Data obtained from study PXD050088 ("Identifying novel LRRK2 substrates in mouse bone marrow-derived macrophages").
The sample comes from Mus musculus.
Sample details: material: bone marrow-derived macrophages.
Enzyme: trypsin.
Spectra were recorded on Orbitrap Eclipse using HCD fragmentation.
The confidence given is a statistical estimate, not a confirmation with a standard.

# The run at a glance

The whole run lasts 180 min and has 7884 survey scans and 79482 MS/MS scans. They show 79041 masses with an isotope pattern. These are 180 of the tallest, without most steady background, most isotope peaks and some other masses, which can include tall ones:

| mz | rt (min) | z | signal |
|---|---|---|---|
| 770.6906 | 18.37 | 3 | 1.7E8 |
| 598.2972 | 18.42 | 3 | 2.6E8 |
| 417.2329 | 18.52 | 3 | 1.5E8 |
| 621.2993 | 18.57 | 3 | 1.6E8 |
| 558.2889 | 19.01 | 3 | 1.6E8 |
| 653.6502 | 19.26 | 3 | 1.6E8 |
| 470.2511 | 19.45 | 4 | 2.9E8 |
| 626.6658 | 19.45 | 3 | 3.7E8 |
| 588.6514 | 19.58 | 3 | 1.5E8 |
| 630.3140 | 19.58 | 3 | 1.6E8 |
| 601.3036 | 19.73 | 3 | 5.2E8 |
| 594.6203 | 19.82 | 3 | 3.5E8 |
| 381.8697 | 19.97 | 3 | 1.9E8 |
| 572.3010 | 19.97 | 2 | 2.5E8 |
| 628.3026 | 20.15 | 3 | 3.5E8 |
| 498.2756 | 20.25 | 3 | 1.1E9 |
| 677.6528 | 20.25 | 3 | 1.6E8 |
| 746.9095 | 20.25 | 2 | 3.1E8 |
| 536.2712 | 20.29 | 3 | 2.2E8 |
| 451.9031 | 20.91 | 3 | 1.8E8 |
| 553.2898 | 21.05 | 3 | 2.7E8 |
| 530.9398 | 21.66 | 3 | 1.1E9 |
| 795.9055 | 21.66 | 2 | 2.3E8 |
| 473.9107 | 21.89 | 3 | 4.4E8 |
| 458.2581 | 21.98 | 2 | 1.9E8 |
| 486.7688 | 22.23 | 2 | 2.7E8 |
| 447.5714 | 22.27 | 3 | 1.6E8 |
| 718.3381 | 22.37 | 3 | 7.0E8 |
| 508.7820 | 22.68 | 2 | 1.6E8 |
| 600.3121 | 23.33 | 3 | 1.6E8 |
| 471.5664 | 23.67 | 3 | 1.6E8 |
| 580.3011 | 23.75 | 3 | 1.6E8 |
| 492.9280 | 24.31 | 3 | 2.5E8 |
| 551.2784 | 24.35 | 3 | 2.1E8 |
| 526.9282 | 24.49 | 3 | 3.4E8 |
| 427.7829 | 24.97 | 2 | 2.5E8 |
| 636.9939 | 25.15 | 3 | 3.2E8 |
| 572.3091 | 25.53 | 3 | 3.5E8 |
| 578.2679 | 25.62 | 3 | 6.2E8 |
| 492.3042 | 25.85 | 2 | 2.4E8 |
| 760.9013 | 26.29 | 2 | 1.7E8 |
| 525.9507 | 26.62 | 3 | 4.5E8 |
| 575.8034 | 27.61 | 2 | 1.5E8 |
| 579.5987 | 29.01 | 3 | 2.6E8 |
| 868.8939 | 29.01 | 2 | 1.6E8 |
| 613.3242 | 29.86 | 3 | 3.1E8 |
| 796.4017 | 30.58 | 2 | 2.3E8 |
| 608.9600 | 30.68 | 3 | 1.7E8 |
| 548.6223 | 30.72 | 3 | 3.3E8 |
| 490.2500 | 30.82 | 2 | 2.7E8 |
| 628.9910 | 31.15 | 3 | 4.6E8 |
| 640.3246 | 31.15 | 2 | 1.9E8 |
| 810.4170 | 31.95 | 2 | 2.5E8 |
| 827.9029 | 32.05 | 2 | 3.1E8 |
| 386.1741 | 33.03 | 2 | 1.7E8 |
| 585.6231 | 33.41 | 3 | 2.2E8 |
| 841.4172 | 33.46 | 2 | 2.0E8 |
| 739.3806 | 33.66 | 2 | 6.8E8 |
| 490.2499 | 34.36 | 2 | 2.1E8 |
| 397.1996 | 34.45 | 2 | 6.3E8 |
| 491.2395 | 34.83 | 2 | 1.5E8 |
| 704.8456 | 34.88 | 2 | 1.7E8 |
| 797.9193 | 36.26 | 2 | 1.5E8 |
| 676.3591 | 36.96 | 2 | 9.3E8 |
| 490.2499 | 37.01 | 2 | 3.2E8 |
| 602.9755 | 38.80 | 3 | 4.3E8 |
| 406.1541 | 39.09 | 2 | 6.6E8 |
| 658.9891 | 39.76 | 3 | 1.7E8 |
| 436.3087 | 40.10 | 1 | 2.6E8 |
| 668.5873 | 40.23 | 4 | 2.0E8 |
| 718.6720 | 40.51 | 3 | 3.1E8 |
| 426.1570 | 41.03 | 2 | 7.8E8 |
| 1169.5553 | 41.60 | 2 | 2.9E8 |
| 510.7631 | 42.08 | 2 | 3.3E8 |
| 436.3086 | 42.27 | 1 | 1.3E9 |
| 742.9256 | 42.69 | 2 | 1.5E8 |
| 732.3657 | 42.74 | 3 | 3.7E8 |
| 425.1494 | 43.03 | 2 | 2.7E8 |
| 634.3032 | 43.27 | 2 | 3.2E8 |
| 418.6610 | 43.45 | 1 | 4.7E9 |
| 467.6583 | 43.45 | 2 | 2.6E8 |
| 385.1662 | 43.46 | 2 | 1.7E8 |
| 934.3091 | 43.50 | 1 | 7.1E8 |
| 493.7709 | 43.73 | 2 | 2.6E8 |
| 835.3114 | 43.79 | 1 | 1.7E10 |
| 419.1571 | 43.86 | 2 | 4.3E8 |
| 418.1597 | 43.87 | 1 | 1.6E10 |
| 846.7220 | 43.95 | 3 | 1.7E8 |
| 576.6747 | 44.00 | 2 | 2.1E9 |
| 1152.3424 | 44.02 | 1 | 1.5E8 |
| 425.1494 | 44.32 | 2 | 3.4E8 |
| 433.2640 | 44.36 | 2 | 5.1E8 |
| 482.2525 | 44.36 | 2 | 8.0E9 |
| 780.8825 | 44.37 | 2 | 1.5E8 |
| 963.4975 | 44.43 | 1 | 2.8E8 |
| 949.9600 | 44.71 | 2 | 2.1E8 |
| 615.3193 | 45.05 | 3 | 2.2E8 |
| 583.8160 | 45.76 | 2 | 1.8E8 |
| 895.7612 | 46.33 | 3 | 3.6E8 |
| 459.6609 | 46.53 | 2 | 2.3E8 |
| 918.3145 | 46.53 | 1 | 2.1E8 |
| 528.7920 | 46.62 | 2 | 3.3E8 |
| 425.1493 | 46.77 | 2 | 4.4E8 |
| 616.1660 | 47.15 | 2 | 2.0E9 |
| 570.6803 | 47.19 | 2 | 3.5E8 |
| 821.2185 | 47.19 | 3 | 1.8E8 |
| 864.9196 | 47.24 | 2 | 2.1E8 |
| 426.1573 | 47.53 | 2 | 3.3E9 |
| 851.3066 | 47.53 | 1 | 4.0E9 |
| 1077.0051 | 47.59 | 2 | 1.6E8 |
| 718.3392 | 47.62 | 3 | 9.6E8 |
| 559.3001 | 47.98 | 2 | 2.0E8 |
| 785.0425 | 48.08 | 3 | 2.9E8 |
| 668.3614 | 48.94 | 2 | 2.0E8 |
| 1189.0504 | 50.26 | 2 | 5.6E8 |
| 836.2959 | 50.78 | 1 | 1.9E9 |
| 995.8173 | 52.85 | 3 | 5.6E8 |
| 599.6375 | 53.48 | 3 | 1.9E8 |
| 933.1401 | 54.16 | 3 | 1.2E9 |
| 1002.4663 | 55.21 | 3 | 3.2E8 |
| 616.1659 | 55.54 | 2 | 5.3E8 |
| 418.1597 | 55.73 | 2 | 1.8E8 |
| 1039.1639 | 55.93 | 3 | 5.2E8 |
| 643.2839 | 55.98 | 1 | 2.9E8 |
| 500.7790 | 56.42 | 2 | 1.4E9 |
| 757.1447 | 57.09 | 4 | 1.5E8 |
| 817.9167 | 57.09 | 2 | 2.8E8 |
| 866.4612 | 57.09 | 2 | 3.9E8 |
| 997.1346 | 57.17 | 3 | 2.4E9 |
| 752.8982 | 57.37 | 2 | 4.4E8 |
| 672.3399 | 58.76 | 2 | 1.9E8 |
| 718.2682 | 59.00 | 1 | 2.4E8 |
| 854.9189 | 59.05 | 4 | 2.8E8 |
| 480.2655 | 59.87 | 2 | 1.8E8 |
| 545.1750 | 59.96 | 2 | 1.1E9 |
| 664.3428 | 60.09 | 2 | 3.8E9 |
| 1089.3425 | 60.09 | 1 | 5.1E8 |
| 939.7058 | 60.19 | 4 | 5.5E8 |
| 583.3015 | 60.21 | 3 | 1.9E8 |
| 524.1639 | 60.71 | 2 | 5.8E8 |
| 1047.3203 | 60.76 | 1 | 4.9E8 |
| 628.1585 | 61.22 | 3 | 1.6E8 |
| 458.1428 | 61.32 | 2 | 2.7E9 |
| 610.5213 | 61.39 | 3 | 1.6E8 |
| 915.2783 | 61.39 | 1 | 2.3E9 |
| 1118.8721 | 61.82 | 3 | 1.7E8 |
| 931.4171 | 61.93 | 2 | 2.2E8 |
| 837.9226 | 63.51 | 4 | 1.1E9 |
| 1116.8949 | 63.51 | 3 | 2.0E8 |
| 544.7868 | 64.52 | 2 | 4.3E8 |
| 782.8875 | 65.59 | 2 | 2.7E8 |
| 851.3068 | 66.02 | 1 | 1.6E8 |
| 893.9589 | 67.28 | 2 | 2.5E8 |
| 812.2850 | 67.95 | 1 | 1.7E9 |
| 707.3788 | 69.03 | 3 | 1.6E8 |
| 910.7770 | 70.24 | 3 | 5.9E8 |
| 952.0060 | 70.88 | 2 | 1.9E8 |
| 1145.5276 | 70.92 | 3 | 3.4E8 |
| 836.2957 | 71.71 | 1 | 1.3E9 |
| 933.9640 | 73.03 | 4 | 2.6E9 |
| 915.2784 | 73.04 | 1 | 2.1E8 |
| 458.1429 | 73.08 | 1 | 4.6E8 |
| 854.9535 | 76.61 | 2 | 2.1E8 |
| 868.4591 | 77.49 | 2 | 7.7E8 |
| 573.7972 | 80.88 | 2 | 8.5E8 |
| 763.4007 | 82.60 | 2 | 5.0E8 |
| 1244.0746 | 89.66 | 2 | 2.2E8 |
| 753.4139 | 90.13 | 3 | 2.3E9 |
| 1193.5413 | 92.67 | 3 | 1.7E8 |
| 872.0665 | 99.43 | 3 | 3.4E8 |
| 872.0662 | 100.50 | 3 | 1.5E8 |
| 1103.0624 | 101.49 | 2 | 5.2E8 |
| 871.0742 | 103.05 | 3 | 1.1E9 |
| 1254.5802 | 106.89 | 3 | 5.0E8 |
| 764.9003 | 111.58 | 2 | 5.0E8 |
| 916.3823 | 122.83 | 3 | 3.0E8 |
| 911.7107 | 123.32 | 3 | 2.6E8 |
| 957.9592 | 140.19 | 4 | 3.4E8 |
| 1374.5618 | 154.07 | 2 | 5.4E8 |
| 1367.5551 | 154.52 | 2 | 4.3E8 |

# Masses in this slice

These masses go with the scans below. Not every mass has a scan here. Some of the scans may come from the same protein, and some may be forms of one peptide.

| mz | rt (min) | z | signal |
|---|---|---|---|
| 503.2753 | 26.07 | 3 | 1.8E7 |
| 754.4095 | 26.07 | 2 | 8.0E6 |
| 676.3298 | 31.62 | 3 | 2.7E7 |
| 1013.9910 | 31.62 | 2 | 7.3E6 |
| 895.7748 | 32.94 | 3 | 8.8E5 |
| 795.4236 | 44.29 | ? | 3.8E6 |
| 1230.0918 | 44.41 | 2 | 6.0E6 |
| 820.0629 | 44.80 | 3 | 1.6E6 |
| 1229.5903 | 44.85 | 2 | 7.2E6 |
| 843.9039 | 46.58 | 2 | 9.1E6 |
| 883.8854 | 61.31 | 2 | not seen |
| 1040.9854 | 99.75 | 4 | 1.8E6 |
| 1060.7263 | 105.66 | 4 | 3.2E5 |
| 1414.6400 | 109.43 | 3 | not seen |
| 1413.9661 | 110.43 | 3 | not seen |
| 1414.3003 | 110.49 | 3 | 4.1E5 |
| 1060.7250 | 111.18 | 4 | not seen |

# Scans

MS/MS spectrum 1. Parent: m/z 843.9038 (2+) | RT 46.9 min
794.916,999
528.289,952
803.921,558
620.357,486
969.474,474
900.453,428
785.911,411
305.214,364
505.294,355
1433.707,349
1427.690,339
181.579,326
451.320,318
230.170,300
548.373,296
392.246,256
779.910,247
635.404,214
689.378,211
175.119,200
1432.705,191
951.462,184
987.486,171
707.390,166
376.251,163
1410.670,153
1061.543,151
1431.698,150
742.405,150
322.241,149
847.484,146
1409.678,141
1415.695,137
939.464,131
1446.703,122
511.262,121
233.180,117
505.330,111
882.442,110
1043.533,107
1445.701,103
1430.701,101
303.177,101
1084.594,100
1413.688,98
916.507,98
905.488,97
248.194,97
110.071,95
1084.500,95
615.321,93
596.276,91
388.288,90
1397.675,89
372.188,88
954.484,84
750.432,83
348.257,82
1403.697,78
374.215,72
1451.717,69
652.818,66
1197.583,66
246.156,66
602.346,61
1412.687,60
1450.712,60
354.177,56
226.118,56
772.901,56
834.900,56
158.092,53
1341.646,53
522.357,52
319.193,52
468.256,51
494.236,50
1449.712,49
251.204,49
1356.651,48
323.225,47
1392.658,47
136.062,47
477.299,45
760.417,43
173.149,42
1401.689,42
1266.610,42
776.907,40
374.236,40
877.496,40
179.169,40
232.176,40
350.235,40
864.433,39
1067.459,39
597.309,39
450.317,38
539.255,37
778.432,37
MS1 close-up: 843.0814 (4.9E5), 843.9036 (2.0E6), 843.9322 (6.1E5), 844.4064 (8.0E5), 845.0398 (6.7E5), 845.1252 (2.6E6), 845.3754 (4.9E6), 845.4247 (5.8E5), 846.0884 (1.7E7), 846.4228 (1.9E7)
Rank 1: [TMTpro]-SLDSPTS[Phospho]SPGAGAR
Confidence: 0.50
Alternative assignments: [TMTpro]-SLDS[Phospho]PTSSPGAGAR (0.30); [TMTpro]-SLDSPTSS[Phospho]PGAGAR (0.20)
Same sequence; the site is what is uncertain.
Source protein: GEM-interacting protein (Gmip, Q6PGG2)
Annotated peaks under the best match:
- y1-NH3+, 158.092
- y1+, 175.119
- internal-PGA, 226.118
- y2+, 246.156
- y3+, 303.177
- tag ion, 305.214
- internal-PGAGA, 354.177
- y4+, 374.215
- b1+, 392.246
- b2+, 505.330
- y6-NH3+, 511.262
- y6+, 528.289
- y7-H2O+, 597.309
- b3-H2O+, 602.346
- y7+, 615.321
- b3+, 620.357
- b4-H2O+, 689.378
- b4+, 707.390
- p-H3PO4++, 794.916
- p-H2O++, 834.900
- a6+, 877.496
- y10-H3PO4+, 882.442
- b6+, 905.488
- y11-H3PO4+, 969.474
- b8-H3PO4+, 1061.543
- y11+, 1067.459
- y12-H3PO4+, 1084.500
- y13-H3PO4+, 1197.583

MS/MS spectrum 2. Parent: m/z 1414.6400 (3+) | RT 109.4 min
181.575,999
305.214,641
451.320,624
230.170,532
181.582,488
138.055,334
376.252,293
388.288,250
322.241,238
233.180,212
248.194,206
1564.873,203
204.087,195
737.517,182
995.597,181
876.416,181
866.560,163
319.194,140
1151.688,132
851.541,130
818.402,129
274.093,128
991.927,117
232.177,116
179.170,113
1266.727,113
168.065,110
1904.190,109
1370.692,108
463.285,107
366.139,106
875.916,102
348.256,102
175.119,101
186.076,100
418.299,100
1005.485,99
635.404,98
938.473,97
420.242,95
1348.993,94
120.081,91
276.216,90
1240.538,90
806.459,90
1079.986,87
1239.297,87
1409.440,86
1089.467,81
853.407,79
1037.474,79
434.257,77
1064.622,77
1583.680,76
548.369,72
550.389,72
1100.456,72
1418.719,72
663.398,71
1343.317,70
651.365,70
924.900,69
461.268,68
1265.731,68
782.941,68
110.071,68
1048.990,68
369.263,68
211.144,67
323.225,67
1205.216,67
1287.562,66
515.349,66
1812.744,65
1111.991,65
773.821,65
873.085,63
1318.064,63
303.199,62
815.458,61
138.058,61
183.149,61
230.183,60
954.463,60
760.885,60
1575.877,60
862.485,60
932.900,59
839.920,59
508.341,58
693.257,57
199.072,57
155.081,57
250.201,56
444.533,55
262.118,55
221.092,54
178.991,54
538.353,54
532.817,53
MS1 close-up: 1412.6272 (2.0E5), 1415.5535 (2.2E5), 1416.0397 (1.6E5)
Rank 1: [TMTpro]-ASSTGTES[Phospho]S[Phospho]DDFEERDPDLGDGIENGVGSPFRK[TMTpro] with an M+2 precursor
Confidence: 0.50
Alternative assignments: [TMTpro]-ASSTGT[Phospho]ESS[Phospho]DDFEERDPDLGDGIENGVGSPFRK[TMTpro] with an M+2 precursor (0.10); [TMTpro]-ASSTGT[Phospho]ES[Phospho]SDDFEERDPDLGDGIENGVGSPFRK[TMTpro] with an M+2 precursor (0.10)
Same sequence; the site is what is uncertain.
Source protein: GEM-interacting protein (Gmip, Q6PGG2), if the peptide is right
Annotated peaks under the best match:
- imm F, 120.081
- tag ion, 305.214
- a1+, 348.256
- b1+, 376.252
- y1+, 451.320
- b2+, 463.285
- b4+, 651.365
- y12++, 782.941
- y4+, 851.541
- b7+, 938.473
- y6+, 995.597
- y8+, 1151.688
- y9+, 1265.731
- y9+ M+1, 1266.727
- y12+, 1564.873

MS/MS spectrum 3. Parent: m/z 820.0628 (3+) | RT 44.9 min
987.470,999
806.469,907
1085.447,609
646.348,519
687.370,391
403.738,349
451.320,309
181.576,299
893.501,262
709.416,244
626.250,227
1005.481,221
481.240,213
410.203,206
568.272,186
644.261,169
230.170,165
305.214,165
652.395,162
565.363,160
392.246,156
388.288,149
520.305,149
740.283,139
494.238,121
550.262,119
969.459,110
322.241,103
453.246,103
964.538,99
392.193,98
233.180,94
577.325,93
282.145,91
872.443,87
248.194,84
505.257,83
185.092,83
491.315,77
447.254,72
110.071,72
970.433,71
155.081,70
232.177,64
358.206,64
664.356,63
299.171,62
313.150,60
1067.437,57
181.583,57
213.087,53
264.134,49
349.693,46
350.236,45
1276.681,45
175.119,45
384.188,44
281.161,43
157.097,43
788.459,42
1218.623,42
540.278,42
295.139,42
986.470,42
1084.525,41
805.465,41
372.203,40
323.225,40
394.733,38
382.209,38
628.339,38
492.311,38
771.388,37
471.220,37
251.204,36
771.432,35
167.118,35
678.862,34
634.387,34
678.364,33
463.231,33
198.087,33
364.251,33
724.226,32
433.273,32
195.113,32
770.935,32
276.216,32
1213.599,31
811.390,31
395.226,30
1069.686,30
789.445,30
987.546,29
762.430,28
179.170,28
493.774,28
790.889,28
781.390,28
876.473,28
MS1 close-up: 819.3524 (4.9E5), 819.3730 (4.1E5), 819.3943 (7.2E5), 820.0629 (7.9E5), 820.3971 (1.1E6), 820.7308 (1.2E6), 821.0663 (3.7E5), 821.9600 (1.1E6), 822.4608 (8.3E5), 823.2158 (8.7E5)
Rank 1: [TMTpro]-SQGS[Phospho]PEDPPSQASPGSNK[TMTpro]
Confidence: 0.99
Source protein: GEM-interacting protein (Gmip, Q6PGG2)
Annotated peaks:
- internal-PG, 155.081
- internal-PS-CO, 157.097
- internal-PP-CO, 167.118
- internal-PS, 185.092
- internal-PP, 195.113
- internal-DP, 213.087
- internal-PPS-H2O, 264.134
- internal-PPS, 282.145
- internal-PSQ-H2O, 295.139
- tag ion, 305.214
- internal-PSQ, 313.150
- a1+, 364.251
- internal-PSQA, 384.188
- b1+, 392.246
- y5-H2O++, 394.733
- y5-NH3++, 395.226
- y5++, 403.738
- internal-PPSQ, 410.203
- y6++, 447.254
- y1+, 451.320
- internal-PSQAS, 471.220
- internal-PPSQA, 481.240
- a2+, 492.311
- b2+, 520.305
- y2+, 565.363
- internal-PPSQAS, 568.272
- b3+, 577.325
- y3-H2O+, 634.387
- b4-H3PO4+, 646.348
- y3+, 652.395
- y11-H2O++, 678.364
- y11-NH3++, 678.862
- y11++, 687.370
- y4+, 709.416
- y5-H2O+, 788.459
- y5-NH3+, 789.445
- y5+, 806.469
- b6-H3PO4+, 872.443
- y6-NH3+, 876.473
- y6+, 893.501
- y7+, 964.538
- b7-H3PO4+, 987.470
- b7-H2O+, 1067.437
- b8-H3PO4+, 1084.525
- b7+, 1085.447
- y10+, 1276.681

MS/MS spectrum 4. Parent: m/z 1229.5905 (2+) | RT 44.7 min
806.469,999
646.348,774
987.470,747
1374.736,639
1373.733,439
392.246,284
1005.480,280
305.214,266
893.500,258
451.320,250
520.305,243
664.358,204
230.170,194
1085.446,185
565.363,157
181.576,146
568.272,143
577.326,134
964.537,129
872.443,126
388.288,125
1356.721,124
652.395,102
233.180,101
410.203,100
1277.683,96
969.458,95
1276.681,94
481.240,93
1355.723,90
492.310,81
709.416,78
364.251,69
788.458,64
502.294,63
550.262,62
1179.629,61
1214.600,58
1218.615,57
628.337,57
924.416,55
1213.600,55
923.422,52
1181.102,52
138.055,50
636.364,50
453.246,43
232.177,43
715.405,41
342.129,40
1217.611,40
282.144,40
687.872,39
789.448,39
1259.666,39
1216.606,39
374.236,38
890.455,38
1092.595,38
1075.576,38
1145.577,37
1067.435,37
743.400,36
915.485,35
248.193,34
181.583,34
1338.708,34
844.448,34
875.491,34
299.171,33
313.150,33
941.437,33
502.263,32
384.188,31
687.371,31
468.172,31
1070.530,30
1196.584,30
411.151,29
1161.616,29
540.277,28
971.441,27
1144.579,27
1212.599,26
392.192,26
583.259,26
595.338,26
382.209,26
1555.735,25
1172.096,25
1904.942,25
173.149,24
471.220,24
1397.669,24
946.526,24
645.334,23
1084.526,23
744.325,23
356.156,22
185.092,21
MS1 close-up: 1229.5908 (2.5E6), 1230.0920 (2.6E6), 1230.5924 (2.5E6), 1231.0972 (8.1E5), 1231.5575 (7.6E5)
The same neutral mass as scan 3, in a different charge state and at about the same time. The peaks in common include that scan's y2+, y3+, y4+, y5+, y6+, y7+, y10+ and y11++.
Rank 1: [TMTpro]-SQGS[Phospho]PEDPPSQASPGSNK[TMTpro]
Confidence: 0.99
Source protein: GEM-interacting protein (Gmip, Q6PGG2)
Annotated peaks:
- internal-PS, 185.092
- internal-PPS, 282.144
- tag ion, 305.214
- internal-PSQ, 313.150
- internal-PED, 342.129
- internal-PGSN, 356.156
- a1+, 364.251
- internal-PSQA, 384.188
- b1+, 392.246
- internal-PPSQ, 410.203
- y1+, 451.320
- internal-PSQAS, 471.220
- internal-PPSQA, 481.240
- a2+, 492.310
- b2-H2O+, 502.294
- b2+, 520.305
- y2+, 565.363
- internal-PPSQAS, 568.272
- b3+, 577.326
- b4-H3PO4+, 646.348
- y3+, 652.395
- y11++, 687.371
- y11++ M+1, 687.872
- y4+, 709.416
- b5-H3PO4+, 743.400
- b4+, 744.325
- y5-H2O+, 788.458
- y5-NH3+, 789.448
- y5+, 806.469
- b6-H3PO4+, 872.443
- y6-H2O+, 875.491
- y6+, 893.500
- y15++, 941.437
- y7-H2O+, 946.526
- y7+, 964.537
- b7-H3PO4+, 987.470
- b7-H2O+, 1067.435
- y8-NH3+, 1075.576
- b8-H3PO4+, 1084.526
- b7+, 1085.446
- y8+, 1092.595
- y9-H2O+, 1161.616
- y9+, 1179.629
- y10-NH3+, 1259.666
- y10+, 1276.681
- y10+ M+1, 1277.683
- y11-H2O+, 1355.723
- y11-H2O+ M+1, 1356.721
- y11+, 1373.733
- y11+ M+1, 1374.736

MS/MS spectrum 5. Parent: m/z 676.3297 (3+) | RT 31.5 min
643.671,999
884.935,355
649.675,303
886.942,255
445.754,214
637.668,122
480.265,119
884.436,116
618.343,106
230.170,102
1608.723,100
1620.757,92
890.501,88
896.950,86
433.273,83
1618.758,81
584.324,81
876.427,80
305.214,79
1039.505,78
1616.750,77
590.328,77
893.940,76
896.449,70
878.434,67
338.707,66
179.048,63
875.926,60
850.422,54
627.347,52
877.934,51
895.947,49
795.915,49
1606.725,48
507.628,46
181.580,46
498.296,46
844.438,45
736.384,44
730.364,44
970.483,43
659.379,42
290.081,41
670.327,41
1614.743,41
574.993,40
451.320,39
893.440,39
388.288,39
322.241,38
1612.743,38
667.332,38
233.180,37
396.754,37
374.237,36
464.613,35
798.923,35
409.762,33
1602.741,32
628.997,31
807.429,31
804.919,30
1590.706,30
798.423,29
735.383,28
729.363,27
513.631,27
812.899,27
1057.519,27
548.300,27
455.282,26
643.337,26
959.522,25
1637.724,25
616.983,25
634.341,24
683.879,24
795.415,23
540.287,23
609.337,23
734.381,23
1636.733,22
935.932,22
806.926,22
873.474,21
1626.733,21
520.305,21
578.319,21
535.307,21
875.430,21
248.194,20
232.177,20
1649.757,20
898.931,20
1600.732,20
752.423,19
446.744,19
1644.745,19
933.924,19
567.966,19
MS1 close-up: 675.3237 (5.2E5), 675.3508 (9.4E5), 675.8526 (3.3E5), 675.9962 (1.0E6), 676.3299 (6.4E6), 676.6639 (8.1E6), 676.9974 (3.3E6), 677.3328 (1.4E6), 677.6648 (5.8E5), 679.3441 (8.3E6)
Rank 1: [TMTpro]-QSRVDS[Phospho]K[TMTpro]ETEC[Carbamidomethyl]
Confidence: 0.95
Source protein: Disintegrin and metalloproteinase domain-containing protein 17 (Adam17, Q9Z0F8)
Annotated peaks:
- y1+, 179.048
- y2-H2O+, 290.081
- tag ion, 305.214
- b3++, 338.707
- b1+, 433.273
- b5++, 445.754
- b6-H3PO4++, 480.265
- b2+, 520.305
- p-H3PO4+++, 643.671
- b3-NH3+, 659.379
- p-H2O+++, 670.327
- b5-NH3+, 873.474
- b5+, 890.501
- b6-H3PO4+, 959.522
- y5+, 970.483

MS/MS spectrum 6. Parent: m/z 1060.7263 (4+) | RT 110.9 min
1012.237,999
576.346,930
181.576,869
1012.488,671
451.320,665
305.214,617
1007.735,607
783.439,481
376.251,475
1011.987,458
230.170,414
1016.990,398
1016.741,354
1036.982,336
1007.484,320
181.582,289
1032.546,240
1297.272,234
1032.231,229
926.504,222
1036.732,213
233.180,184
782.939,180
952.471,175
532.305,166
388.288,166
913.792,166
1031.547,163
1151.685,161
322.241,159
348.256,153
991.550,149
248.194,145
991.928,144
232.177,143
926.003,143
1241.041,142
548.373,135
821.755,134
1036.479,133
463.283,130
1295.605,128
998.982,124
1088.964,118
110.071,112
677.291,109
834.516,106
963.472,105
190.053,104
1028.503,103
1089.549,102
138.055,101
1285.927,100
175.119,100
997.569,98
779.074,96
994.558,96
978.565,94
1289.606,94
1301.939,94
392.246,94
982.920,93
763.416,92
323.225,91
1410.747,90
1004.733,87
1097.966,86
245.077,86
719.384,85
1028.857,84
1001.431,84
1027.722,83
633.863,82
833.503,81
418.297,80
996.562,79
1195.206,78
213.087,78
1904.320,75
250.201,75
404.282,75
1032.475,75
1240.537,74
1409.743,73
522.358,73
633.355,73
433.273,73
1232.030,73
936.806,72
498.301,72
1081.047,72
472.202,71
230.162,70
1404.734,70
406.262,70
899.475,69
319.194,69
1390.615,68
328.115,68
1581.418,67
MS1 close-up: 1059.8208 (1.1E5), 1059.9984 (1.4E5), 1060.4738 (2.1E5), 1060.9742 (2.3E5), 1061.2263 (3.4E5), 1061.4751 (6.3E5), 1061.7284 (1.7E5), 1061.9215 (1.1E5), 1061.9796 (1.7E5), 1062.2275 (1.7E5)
Rank 1: [TMTpro]-ASS[Phospho]TGT[Phospho]ESSDDFEERDPDLGDGIENGVGSPFRK[TMTpro]
Confidence: 0.30
Alternative assignments: [TMTpro]-ASS[Phospho]TGTESS[Phospho]DDFEERDPDLGDGIENGVGSPFRK[TMTpro] (0.25); [TMTpro]-ASS[Phospho]TGTES[Phospho]SDDFEERDPDLGDGIENGVGSPFRK[TMTpro] (0.10); [TMTpro]-ASST[Phospho]GTESS[Phospho]DDFEERDPDLGDGIENGVGSPFRK[TMTpro] (0.05)
Same sequence; the site is what is uncertain.
Source protein: GEM-interacting protein (Gmip, Q6PGG2), if the peptide is right
Annotated peaks under the best match:
- tag ion, 305.214
- a1+, 348.256
- b1+, 376.251
- y1+, 451.320
- b2+, 463.283
- y6++, 498.301
- b3-H3PO4+, 532.305
- y8++, 576.346
- b4-H3PO4+, 633.355
- y12++, 782.939
- y4-NH3+, 834.516
- y6-NH3+, 978.565
- y17++, 1031.547
- y8+, 1151.685

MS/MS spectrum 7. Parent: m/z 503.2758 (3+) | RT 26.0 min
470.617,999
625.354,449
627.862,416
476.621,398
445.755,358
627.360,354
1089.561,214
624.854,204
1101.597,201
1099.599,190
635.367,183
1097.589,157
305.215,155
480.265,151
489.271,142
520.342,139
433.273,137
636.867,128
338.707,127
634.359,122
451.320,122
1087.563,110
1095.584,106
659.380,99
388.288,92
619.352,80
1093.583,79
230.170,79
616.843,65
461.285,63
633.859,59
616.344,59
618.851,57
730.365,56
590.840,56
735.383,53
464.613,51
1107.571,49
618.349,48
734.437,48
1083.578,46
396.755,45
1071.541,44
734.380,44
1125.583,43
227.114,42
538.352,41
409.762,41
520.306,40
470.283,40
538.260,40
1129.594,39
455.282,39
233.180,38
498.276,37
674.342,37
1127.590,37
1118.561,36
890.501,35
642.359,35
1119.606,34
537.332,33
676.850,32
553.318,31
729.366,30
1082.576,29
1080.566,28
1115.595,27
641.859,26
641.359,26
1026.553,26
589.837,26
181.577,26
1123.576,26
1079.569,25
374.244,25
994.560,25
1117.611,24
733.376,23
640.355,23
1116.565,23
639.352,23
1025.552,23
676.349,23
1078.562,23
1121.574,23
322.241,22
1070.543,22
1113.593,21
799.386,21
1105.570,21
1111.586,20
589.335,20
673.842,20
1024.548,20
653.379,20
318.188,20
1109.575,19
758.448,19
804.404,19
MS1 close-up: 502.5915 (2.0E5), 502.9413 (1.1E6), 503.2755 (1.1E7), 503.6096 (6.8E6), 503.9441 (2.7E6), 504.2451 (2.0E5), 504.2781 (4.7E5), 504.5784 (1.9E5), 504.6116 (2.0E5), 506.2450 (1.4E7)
Relative to scan 5, this peptide measures about 519.16 Da lighter. The peaks in common include scan 5's b1+, b2+, b3++, b5+ and b5++. Shifted by that mass: that scan's y5+ to 451.320 (y1+ here).
Rank 1: [TMTpro]-QSRVDS[Phospho]K[TMTpro]
Confidence: 0.99
Source protein: Disintegrin and metalloproteinase domain-containing protein 17 (Adam17, Q9Z0F8)
Annotated peaks:
- tag ion, 305.215
- y3-H3PO4++, 318.188
- b3++, 338.707
- b1+, 433.273
- b5++, 445.755
- y1+, 451.320
- p-H3PO4+++, 470.617
- b6-H3PO4++, 480.265
- b2+, 520.306
- y2-H3PO4+, 520.342
- y3-H3PO4+, 635.367
- b3-NH3+, 659.380
- y4-H3PO4+, 734.437
- b4-NH3+, 758.448
- b5+, 890.501

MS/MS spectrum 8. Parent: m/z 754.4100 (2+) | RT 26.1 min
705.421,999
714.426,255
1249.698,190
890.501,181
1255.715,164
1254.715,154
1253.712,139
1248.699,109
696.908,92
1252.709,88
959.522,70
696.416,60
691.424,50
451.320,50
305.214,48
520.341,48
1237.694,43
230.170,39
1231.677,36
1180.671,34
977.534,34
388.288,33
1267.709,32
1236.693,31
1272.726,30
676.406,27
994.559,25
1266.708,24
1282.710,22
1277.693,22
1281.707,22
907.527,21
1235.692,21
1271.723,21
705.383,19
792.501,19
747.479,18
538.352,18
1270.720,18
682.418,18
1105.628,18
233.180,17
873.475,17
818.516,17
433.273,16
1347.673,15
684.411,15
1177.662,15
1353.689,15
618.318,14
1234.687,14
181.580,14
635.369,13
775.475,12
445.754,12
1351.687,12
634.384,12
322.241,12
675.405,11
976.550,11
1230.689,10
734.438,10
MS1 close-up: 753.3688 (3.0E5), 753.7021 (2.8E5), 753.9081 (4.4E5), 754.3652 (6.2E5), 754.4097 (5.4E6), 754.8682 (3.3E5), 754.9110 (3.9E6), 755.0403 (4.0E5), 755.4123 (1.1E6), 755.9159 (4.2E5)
The same neutral mass as scan 7, at another charge and at about the same time. Recurring here: scan 7's b1+, b5+, b5++ and y1+.
Rank 1: [TMTpro]-QSRVDS[Phospho]K[TMTpro]
Confidence: 0.98
Source protein: Disintegrin and metalloproteinase domain-containing protein 17 (Adam17, Q9Z0F8)
Annotated peaks:
- tag ion, 305.214
- b1+, 433.273
- b5++, 445.754
- y1+, 451.320
- y2-H3PO4+, 520.341
- y2+, 618.318
- y3-H3PO4+, 635.369
- b3+, 676.406
- p-H3PO4++, 705.421
- y4-H3PO4+, 734.438
- a4+, 747.479
- b4+, 775.475
- b5-NH3+, 873.475
- b5+, 890.501
- b6-H3PO4+, 959.522

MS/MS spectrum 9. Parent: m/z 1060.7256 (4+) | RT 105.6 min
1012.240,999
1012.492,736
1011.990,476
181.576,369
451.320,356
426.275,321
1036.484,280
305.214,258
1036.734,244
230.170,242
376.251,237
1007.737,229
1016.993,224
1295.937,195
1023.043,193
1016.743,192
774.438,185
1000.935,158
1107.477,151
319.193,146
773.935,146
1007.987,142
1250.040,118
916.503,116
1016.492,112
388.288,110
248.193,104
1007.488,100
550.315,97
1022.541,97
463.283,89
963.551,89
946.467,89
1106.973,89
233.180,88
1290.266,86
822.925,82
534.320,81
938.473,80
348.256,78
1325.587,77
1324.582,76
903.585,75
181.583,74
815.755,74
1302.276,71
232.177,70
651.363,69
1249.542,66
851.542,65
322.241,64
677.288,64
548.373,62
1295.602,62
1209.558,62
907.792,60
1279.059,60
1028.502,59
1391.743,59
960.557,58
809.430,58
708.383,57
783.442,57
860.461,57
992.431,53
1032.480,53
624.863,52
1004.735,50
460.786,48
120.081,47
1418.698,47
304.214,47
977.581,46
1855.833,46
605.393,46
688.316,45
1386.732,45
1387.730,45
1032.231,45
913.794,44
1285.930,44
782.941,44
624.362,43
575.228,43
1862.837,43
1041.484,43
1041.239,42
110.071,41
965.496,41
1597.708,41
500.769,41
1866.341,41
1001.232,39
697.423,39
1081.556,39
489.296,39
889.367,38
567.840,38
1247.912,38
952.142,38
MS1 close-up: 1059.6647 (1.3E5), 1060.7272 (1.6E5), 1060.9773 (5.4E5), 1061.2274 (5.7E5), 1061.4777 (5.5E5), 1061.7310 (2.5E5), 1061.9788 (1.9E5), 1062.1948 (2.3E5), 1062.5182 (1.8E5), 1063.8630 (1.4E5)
Rank 1: [TMTpro]-ASSTGTES[Phospho]SDDFEERDPDLGDGIENGVGS[Phospho]PFRK[TMTpro]
Confidence: 0.65
Alternative assignments: [TMTpro]-ASSTGTESS[Phospho]DDFEERDPDLGDGIENGVGS[Phospho]PFRK[TMTpro] (0.35)
Same sequence; the site is what is uncertain.
Source protein: GEM-interacting protein (Gmip, Q6PGG2)
Annotated peaks under the best match:
- imm F, 120.081
- y2++, 304.214
- tag ion, 305.214
- a1+, 348.256
- b1+, 376.251
- y4++, 426.275
- y1+, 451.320
- y5-H3PO4++, 460.786
- b2+, 463.283
- y6-H3PO4++, 489.296
- y5-H2O++, 500.769
- b3+, 550.315
- y9-H3PO4++, 624.362
- y9-H3PO4++ M+1, 624.863
- b4+, 651.363
- b5+, 708.383
- y12-H3PO4++, 773.935
- y12-H3PO4++ M+1, 774.438
- b6+, 809.430
- y12++, 822.925
- y4+, 851.542
- y15-H3PO4++, 916.503
- b7+, 938.473
- y15++, 965.496
- y6-H3PO4+, 977.581
- b16-H3PO4++, 1000.935
- b8-H3PO4+, 1007.488
- y17-H3PO4++, 1022.541
- y17-H3PO4++ M+1, 1023.043
- b18-H3PO4++, 1106.973
- b18-H3PO4++ M+1, 1107.477
- b10-H3PO4+, 1209.558
- b21-H3PO4++, 1249.542
- b21-H3PO4++ M+1, 1250.040
- b11-H3PO4+, 1324.582
- b11-H3PO4+ M+1, 1325.587

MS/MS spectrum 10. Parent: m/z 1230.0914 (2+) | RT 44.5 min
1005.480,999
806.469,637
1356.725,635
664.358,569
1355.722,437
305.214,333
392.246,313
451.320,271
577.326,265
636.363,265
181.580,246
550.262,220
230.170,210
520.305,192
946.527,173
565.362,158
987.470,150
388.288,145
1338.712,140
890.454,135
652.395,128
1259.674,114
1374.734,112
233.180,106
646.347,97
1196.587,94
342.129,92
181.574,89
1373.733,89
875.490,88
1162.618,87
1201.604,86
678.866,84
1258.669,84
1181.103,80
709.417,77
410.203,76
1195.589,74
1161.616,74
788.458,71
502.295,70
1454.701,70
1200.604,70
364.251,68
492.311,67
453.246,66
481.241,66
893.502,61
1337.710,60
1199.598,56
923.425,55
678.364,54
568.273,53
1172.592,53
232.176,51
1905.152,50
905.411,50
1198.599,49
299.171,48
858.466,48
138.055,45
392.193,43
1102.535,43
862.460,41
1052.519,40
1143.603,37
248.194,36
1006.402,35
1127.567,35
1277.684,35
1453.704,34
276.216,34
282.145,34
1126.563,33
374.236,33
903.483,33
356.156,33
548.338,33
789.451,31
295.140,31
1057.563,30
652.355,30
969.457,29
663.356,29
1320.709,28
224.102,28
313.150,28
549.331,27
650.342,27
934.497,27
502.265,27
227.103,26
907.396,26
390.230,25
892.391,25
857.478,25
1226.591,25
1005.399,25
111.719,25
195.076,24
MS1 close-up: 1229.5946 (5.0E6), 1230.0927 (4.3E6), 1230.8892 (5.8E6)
Rank 1: [TMTpro]-SQGSPEDPPSQAS[Phospho]PGSNK[TMTpro] with an M+1 precursor
Confidence: 0.90
Alternative assignments: [TMTpro]-SQGSPEDPPS[Phospho]QASPGSNK[TMTpro] with an M+1 precursor (0.10)
Same sequence; the site is what is uncertain.
Source protein: GEM-interacting protein (Gmip, Q6PGG2)
Annotated peaks under the best match:
- internal-PE, 227.103
- internal-PPS, 282.145
- internal-PSQ-H2O, 295.140
- tag ion, 305.214
- internal-PSQ, 313.150
- internal-PED, 342.129
- internal-PGSN, 356.156
- a1+, 364.251
- b1+, 392.246
- internal-PPSQ, 410.203
- y1+, 451.320
- internal-PPSQA, 481.241
- a2+, 492.311
- b2-H2O+, 502.295
- b2+, 520.305
- y2-NH3+, 548.338
- a3+, 549.331
- y2+, 565.362
- b3+, 577.326
- a4+, 636.363
- b4-H2O+, 646.347
- y3+, 652.395
- b4+, 664.358
- y11-H3PO4++, 678.364
- y11-H3PO4++ M+1, 678.866
- y4+, 709.417
- y5-H2O+, 788.458
- y5+, 806.469
- a6+, 862.460
- y6-H3PO4+, 875.490
- b6+, 890.454
- y7-H3PO4+, 946.527
- b7-H2O+, 987.470
- b7+, 1005.480
- b8+, 1102.535
- y9-H3PO4+, 1161.616
- y9-H3PO4+ M+1, 1162.618
- y10-H3PO4+, 1258.669
- y10-H3PO4+ M+1, 1259.674
- y11-H3PO4+, 1355.722
- y11-H3PO4+ M+1, 1356.725
- y11+, 1453.704
- y11+ M+1, 1454.701

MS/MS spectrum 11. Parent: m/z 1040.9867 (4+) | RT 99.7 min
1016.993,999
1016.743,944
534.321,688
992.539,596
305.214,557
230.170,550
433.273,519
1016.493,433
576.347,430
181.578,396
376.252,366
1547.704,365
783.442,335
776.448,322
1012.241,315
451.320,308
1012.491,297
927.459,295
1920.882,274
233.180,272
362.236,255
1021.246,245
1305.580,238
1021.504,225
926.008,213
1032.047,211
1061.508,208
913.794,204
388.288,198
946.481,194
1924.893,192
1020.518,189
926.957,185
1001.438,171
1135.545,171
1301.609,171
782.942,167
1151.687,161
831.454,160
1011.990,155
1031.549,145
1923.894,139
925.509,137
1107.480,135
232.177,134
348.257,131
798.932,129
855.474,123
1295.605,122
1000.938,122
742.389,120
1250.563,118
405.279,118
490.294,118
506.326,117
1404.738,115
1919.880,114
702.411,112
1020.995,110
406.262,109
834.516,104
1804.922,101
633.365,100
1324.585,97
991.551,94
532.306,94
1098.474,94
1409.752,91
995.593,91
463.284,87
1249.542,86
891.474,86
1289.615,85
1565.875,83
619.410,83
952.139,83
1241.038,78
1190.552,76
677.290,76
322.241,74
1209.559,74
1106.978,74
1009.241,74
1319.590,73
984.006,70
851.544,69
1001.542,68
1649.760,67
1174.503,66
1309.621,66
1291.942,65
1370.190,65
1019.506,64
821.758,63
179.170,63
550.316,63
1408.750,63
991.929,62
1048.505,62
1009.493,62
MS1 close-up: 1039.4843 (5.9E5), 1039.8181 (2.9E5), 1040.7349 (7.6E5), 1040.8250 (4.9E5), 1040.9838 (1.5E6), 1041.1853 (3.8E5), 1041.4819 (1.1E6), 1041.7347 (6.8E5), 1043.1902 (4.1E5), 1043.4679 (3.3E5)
Rank 1: [TMTpro]-ASST[Phospho]GTESSDDFEERDPDLGDGIENGVGSPFRK[TMTpro] with an M+1 precursor
Confidence: 0.65
Alternative assignments: [TMTpro]-ASSTGT[Phospho]ESSDDFEERDPDLGDGIENGVGSPFRK[TMTpro] with an M+1 precursor (0.10); [TMTpro]-ASS[Phospho]TGTESSDDFEERDPDLGDGIENGVGSPFRK[TMTpro] with an M+1 precursor (0.05)
Same sequence; the site is what is uncertain.
Source protein: GEM-interacting protein (Gmip, Q6PGG2)
Annotated peaks under the best match:
- tag ion, 305.214
- a1+, 348.257
- b1+, 376.252
- y1+, 451.320
- b2+, 463.284
- b3-H2O+, 532.306
- b3+, 550.316
- y8++, 576.347
- y9++, 633.365
- y12++, 782.942
- y12++ M+1, 783.442
- y13-H2O++, 831.454
- y4-NH3+, 834.516
- y4+, 851.544
- y15++, 925.509
- y15++ M+1, 926.008
- y6+, 995.593
- b16-H3PO4++, 1000.938
- b16-H3PO4++ M+1, 1001.438
- y17++, 1031.549
- y17++ M+1, 1032.047
- b18-H3PO4++, 1106.978
- b18-H3PO4++ M+1, 1107.480
- y8+, 1151.687
- b9-H2O+, 1174.503
- b10-H3PO4+, 1209.559
- b21-H3PO4++, 1249.542
- b11-H3PO4+, 1324.585

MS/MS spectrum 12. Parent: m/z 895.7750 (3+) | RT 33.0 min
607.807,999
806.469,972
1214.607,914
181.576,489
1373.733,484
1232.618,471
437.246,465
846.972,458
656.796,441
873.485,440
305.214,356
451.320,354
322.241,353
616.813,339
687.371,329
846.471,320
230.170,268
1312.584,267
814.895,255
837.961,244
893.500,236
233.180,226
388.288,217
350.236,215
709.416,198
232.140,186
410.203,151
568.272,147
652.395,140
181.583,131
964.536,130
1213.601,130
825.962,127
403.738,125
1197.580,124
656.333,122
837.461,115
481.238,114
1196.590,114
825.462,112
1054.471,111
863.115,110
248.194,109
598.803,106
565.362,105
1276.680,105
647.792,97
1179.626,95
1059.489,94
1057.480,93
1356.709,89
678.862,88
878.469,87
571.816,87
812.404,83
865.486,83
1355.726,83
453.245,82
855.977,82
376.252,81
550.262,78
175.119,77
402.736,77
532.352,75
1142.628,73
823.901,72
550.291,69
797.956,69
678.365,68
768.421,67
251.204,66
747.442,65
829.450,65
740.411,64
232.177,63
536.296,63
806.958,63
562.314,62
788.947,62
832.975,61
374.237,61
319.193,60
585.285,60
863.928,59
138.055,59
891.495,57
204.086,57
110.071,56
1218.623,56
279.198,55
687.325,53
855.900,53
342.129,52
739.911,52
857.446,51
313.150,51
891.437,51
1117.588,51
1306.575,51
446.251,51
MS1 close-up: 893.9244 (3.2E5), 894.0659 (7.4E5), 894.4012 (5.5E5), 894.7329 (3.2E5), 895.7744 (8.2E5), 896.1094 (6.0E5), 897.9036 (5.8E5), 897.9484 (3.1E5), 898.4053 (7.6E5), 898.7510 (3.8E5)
Relative to scan 3, this peptide measures about 227.14 Da heavier. Recurring here: that scan's y3+, y4+, y5+, y5++, y6+, y7+, y10+ and y11++. Shifted by that mass: that scan's b2+ to 747.442 (b4+ here), b7+ to 1312.584 (b9+ here).
Rank 1: [TMTpro]-ARSQGS[Phospho]PEDPPSQASPGSNK[TMTpro]
Confidence: 0.99
Source protein: GEM-interacting protein (Gmip, Q6PGG2)
Annotated peaks:
- tag ion, 305.214
- internal-PSQ, 313.150
- internal-PED, 342.129
- b1+, 376.252
- b5++, 402.736
- y5++, 403.738
- internal-PPSQ, 410.203
- b6-H3PO4++, 437.246
- y1+, 451.320
- internal-PPSQA, 481.238
- b2+, 532.352
- b8-H3PO4++, 550.291
- y2+, 565.362
- internal-PPSQAS, 568.272
- b9-H3PO4++, 607.807
- b9-H2O++, 647.792
- y3+, 652.395
- b10-H3PO4++, 656.333
- b9++, 656.796
- y11-H2O++, 678.365
- y11-NH3++, 678.862
- y11++, 687.371
- y4+, 709.416
- b4+, 747.442
- y5+, 806.469
- b13-H3PO4++, 812.404
- p-H3PO4+++, 863.115
- b6-H3PO4+, 873.485
- b15-H3PO4++, 891.437
- y6+, 893.500
- y7+, 964.536
- y9+, 1179.626
- b9-H3PO4+, 1214.607
- y10+, 1276.680
- b9+, 1312.584
- y11-H2O+, 1355.726
- y11-NH3+, 1356.709
- y11+, 1373.733

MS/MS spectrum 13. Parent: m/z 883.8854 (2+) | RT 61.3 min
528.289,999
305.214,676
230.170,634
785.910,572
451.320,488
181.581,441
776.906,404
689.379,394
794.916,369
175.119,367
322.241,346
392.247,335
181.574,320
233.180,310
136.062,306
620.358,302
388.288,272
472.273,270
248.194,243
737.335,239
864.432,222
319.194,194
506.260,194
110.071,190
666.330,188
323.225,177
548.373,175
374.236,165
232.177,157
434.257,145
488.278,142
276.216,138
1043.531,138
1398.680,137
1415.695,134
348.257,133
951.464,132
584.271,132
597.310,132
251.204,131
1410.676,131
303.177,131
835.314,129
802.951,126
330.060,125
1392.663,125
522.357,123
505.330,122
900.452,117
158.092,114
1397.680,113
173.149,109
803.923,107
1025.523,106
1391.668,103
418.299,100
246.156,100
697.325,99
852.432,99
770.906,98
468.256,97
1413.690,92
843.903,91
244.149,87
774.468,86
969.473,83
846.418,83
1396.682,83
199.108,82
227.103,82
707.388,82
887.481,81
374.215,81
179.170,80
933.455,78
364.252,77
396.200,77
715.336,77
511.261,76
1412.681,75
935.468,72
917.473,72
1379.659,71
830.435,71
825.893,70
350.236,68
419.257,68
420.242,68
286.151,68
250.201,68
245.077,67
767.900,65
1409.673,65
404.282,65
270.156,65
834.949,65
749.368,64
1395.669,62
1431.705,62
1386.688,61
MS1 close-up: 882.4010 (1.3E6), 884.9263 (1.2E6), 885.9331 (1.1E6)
Rank 1: [TMTpro]-SLDS[Phospho]PTSS[Phospho]PGAGAR
Confidence: 0.40
Alternative assignments: [TMTpro]-SLDSPTS[Phospho]S[Phospho]PGAGAR (0.30); [TMTpro]-SLDSPT[Phospho]SS[Phospho]PGAGAR (0.25)
Same sequence; the site is what is uncertain.
Source protein: GEM-interacting protein (Gmip, Q6PGG2)
Annotated peaks under the best match:
- y1-NH3+, 158.092
- y1+, 175.119
- y2+, 246.156
- y3-NH3+, 286.151
- y3+, 303.177
- tag ion, 305.214
- a1+, 364.252
- y4+, 374.215
- b1+, 392.247
- b2+, 505.330
- y6-NH3+, 511.261
- y6+, 528.289
- y7-H3PO4+, 597.310
- b3+, 620.358
- b4-H3PO4+, 689.379
- b6-H3PO4+, 887.481

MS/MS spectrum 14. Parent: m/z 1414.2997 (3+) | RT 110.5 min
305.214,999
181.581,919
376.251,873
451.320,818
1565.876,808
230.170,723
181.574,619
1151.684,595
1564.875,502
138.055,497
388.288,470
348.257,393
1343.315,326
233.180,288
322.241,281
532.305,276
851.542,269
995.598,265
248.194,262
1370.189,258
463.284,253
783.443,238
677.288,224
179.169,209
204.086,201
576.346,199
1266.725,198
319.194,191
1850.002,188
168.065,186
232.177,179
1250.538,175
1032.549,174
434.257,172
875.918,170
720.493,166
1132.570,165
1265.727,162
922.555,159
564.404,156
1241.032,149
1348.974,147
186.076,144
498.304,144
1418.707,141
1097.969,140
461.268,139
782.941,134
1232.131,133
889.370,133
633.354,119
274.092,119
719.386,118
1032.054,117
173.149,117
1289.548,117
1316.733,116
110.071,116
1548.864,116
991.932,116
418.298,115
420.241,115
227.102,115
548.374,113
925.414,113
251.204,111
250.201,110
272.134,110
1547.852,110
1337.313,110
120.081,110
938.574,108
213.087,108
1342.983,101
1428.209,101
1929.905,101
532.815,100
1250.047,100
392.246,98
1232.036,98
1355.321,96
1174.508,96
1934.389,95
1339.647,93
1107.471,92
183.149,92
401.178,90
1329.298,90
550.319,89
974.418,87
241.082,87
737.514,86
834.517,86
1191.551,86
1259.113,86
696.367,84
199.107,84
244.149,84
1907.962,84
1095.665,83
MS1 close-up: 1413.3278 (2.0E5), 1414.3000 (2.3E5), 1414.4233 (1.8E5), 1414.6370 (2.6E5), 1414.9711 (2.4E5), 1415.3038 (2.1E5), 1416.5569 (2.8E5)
Rank 1: [TMTpro]-ASST[Phospho]GT[Phospho]ESSDDFEERDPDLGDGIENGVGSPFRK[TMTpro] with an M+1 precursor
Confidence: 0.20
Alternative assignments: [TMTpro]-ASST[Phospho]GTESS[Phospho]DDFEERDPDLGDGIENGVGSPFRK[TMTpro] with an M+1 precursor (0.15); [TMTpro]-ASST[Phospho]GTES[Phospho]SDDFEERDPDLGDGIENGVGSPFRK[TMTpro] with an M+1 precursor (0.15); [TMTpro]-ASSTGT[Phospho]ESS[Phospho]DDFEERDPDLGDGIENGVGSPFRK[TMTpro] with an M+1 precursor (0.10)
Same sequence; the site is what is uncertain.
Source protein: GEM-interacting protein (Gmip, Q6PGG2), if the peptide is right
Annotated peaks under the best match:
- imm F, 120.081
- tag ion, 305.214
- a1+, 348.257
- b1+, 376.251
- internal-ERD, 401.178
- y1+, 451.320
- b2+, 463.284
- y6++, 498.304
- b3-H2O+, 532.305
- b3+, 550.319
- y8++, 576.346
- b4-H3PO4+, 633.354
- y12++, 782.941
- y12++ M+1, 783.443
- y4-NH3+, 834.517
- y4+, 851.542
- y5+, 938.574
- y6+, 995.598
- y8+, 1151.684
- y9+, 1265.727
- y9+ M+1, 1266.725
- y12-NH3+, 1547.852
- y12-NH3+ M+1, 1548.864
- y12+, 1564.875
- y12+ M+1, 1565.876
- y15+, 1850.002

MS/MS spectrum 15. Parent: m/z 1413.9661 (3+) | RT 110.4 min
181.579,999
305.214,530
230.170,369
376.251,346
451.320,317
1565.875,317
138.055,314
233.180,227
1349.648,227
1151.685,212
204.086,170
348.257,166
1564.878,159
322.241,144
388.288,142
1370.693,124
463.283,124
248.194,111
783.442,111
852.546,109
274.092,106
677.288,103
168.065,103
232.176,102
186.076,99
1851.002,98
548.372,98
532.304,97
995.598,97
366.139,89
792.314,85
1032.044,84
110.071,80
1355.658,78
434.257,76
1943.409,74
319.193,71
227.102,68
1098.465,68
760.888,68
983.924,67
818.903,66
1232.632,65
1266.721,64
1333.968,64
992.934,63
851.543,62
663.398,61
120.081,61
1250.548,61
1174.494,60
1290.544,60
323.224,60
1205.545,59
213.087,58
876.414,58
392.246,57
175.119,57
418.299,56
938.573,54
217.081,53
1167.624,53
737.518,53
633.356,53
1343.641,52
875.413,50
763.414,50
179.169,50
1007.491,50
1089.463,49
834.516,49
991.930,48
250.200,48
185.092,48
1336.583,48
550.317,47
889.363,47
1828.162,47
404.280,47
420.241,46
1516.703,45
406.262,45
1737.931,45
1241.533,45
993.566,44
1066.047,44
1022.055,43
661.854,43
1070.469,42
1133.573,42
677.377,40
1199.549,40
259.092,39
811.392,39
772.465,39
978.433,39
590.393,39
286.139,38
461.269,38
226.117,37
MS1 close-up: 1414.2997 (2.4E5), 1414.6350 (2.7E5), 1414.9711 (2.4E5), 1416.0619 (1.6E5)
Rank 1: [TMTpro]-ASST[Phospho]GTESS[Phospho]DDFEERDPDLGDGIENGVGSPFRK[TMTpro]
Confidence: 0.30
Alternative assignments: [TMTpro]-ASSTGT[Phospho]ESS[Phospho]DDFEERDPDLGDGIENGVGSPFRK[TMTpro] (0.20); [TMTpro]-ASSTGTES[Phospho]S[Phospho]DDFEERDPDLGDGIENGVGSPFRK[TMTpro] (0.15); [TMTpro]-ASS[Phospho]TGTESS[Phospho]DDFEERDPDLGDGIENGVGSPFRK[TMTpro] (0.05)
Same sequence; the site is what is uncertain.
Source protein: GEM-interacting protein (Gmip, Q6PGG2), if the peptide is right
Annotated peaks under the best match:
- imm F, 120.081
- internal-DLG, 286.139
- tag ion, 305.214
- a1+, 348.257
- b1+, 376.251
- y1+, 451.320
- b2+, 463.283
- b3-H2O+, 532.304
- b3+, 550.317
- y2-NH3+, 590.393
- y4-NH3+, 834.516
- y4+, 851.543
- y5+, 938.573
- y6+, 995.598
- b8-H3PO4+, 1007.491
- y8+, 1151.685
- b9-H3PO4+, 1174.494
- y12+, 1564.878

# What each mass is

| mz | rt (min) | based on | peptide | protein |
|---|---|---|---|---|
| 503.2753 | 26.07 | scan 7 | [TMTpro]-QSRVDS[Phospho]K[TMTpro] | Adam17 |
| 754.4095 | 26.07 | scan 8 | [TMTpro]-QSRVDS[Phospho]K[TMTpro] | Adam17 |
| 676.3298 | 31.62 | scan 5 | [TMTpro]-QSRVDS[Phospho]K[TMTpro]ETEC[Carbamidomethyl] | Adam17 |
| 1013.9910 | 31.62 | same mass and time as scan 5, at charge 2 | [TMTpro]-QSRVDS[Phospho]K[TMTpro]ETEC[Carbamidomethyl] | Adam17 |
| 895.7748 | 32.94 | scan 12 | [TMTpro]-ARSQGS[Phospho]PEDPPSQASPGSNK[TMTpro] | Gmip |
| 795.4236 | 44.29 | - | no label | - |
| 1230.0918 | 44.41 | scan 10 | [TMTpro]-SQGSPEDPPSQAS[Phospho]PGSNK[TMTpro] with an M+1 precursor (site uncertain) | Gmip |
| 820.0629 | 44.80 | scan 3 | [TMTpro]-SQGS[Phospho]PEDPPSQASPGSNK[TMTpro] | Gmip |
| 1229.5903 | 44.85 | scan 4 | [TMTpro]-SQGS[Phospho]PEDPPSQASPGSNK[TMTpro] | Gmip |
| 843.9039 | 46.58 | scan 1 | [TMTpro]-SLDSPTS[Phospho]SPGAGAR (site uncertain) | Gmip |
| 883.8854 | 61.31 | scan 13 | [TMTpro]-SLDS[Phospho]PTSS[Phospho]PGAGAR (site uncertain) | Gmip |
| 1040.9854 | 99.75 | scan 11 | [TMTpro]-ASST[Phospho]GTESSDDFEERDPDLGDGIENGVGSPFRK[TMTpro] with an M+1 precursor (site uncertain) | Gmip |
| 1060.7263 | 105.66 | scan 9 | [TMTpro]-ASSTGTES[Phospho]SDDFEERDPDLGDGIENGVGS[Phospho]PFRK[TMTpro] (site uncertain) | Gmip |
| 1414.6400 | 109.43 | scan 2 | [TMTpro]-ASSTGTES[Phospho]S[Phospho]DDFEERDPDLGDGIENGVGSPFRK[TMTpro] with an M+2 precursor (uncertain) | Gmip, if the peptide is right |
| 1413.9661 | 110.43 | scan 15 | [TMTpro]-ASST[Phospho]GTESS[Phospho]DDFEERDPDLGDGIENGVGSPFRK[TMTpro] (only a guess) | Gmip, if the peptide is right |
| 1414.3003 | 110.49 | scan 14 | [TMTpro]-ASST[Phospho]GT[Phospho]ESSDDFEERDPDLGDGIENGVGSPFRK[TMTpro] with an M+1 precursor (only a guess) | Gmip, if the peptide is right |
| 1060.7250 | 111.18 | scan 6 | [TMTpro]-ASS[Phospho]TGT[Phospho]ESSDDFEERDPDLGDGIENGVGSPFRK[TMTpro] (only a guess) | Gmip, if the peptide is right |

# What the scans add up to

- Scans 1, 3, 4, 9, 10, 11, 12 and 13: 4 peptides of GEM-interacting protein (Gmip, Q6PGG2). These scans cover residues 233-252, 433-446 and 451-483 of its 971 residues. Scans 2, 6, 14 and 15 may belong here too.
- Scans 5, 7 and 8: 2 peptides of Disintegrin and metalloproteinase domain-containing protein 17 (Adam17, Q9Z0F8). These scans cover residues 817-827 of its 827 residues.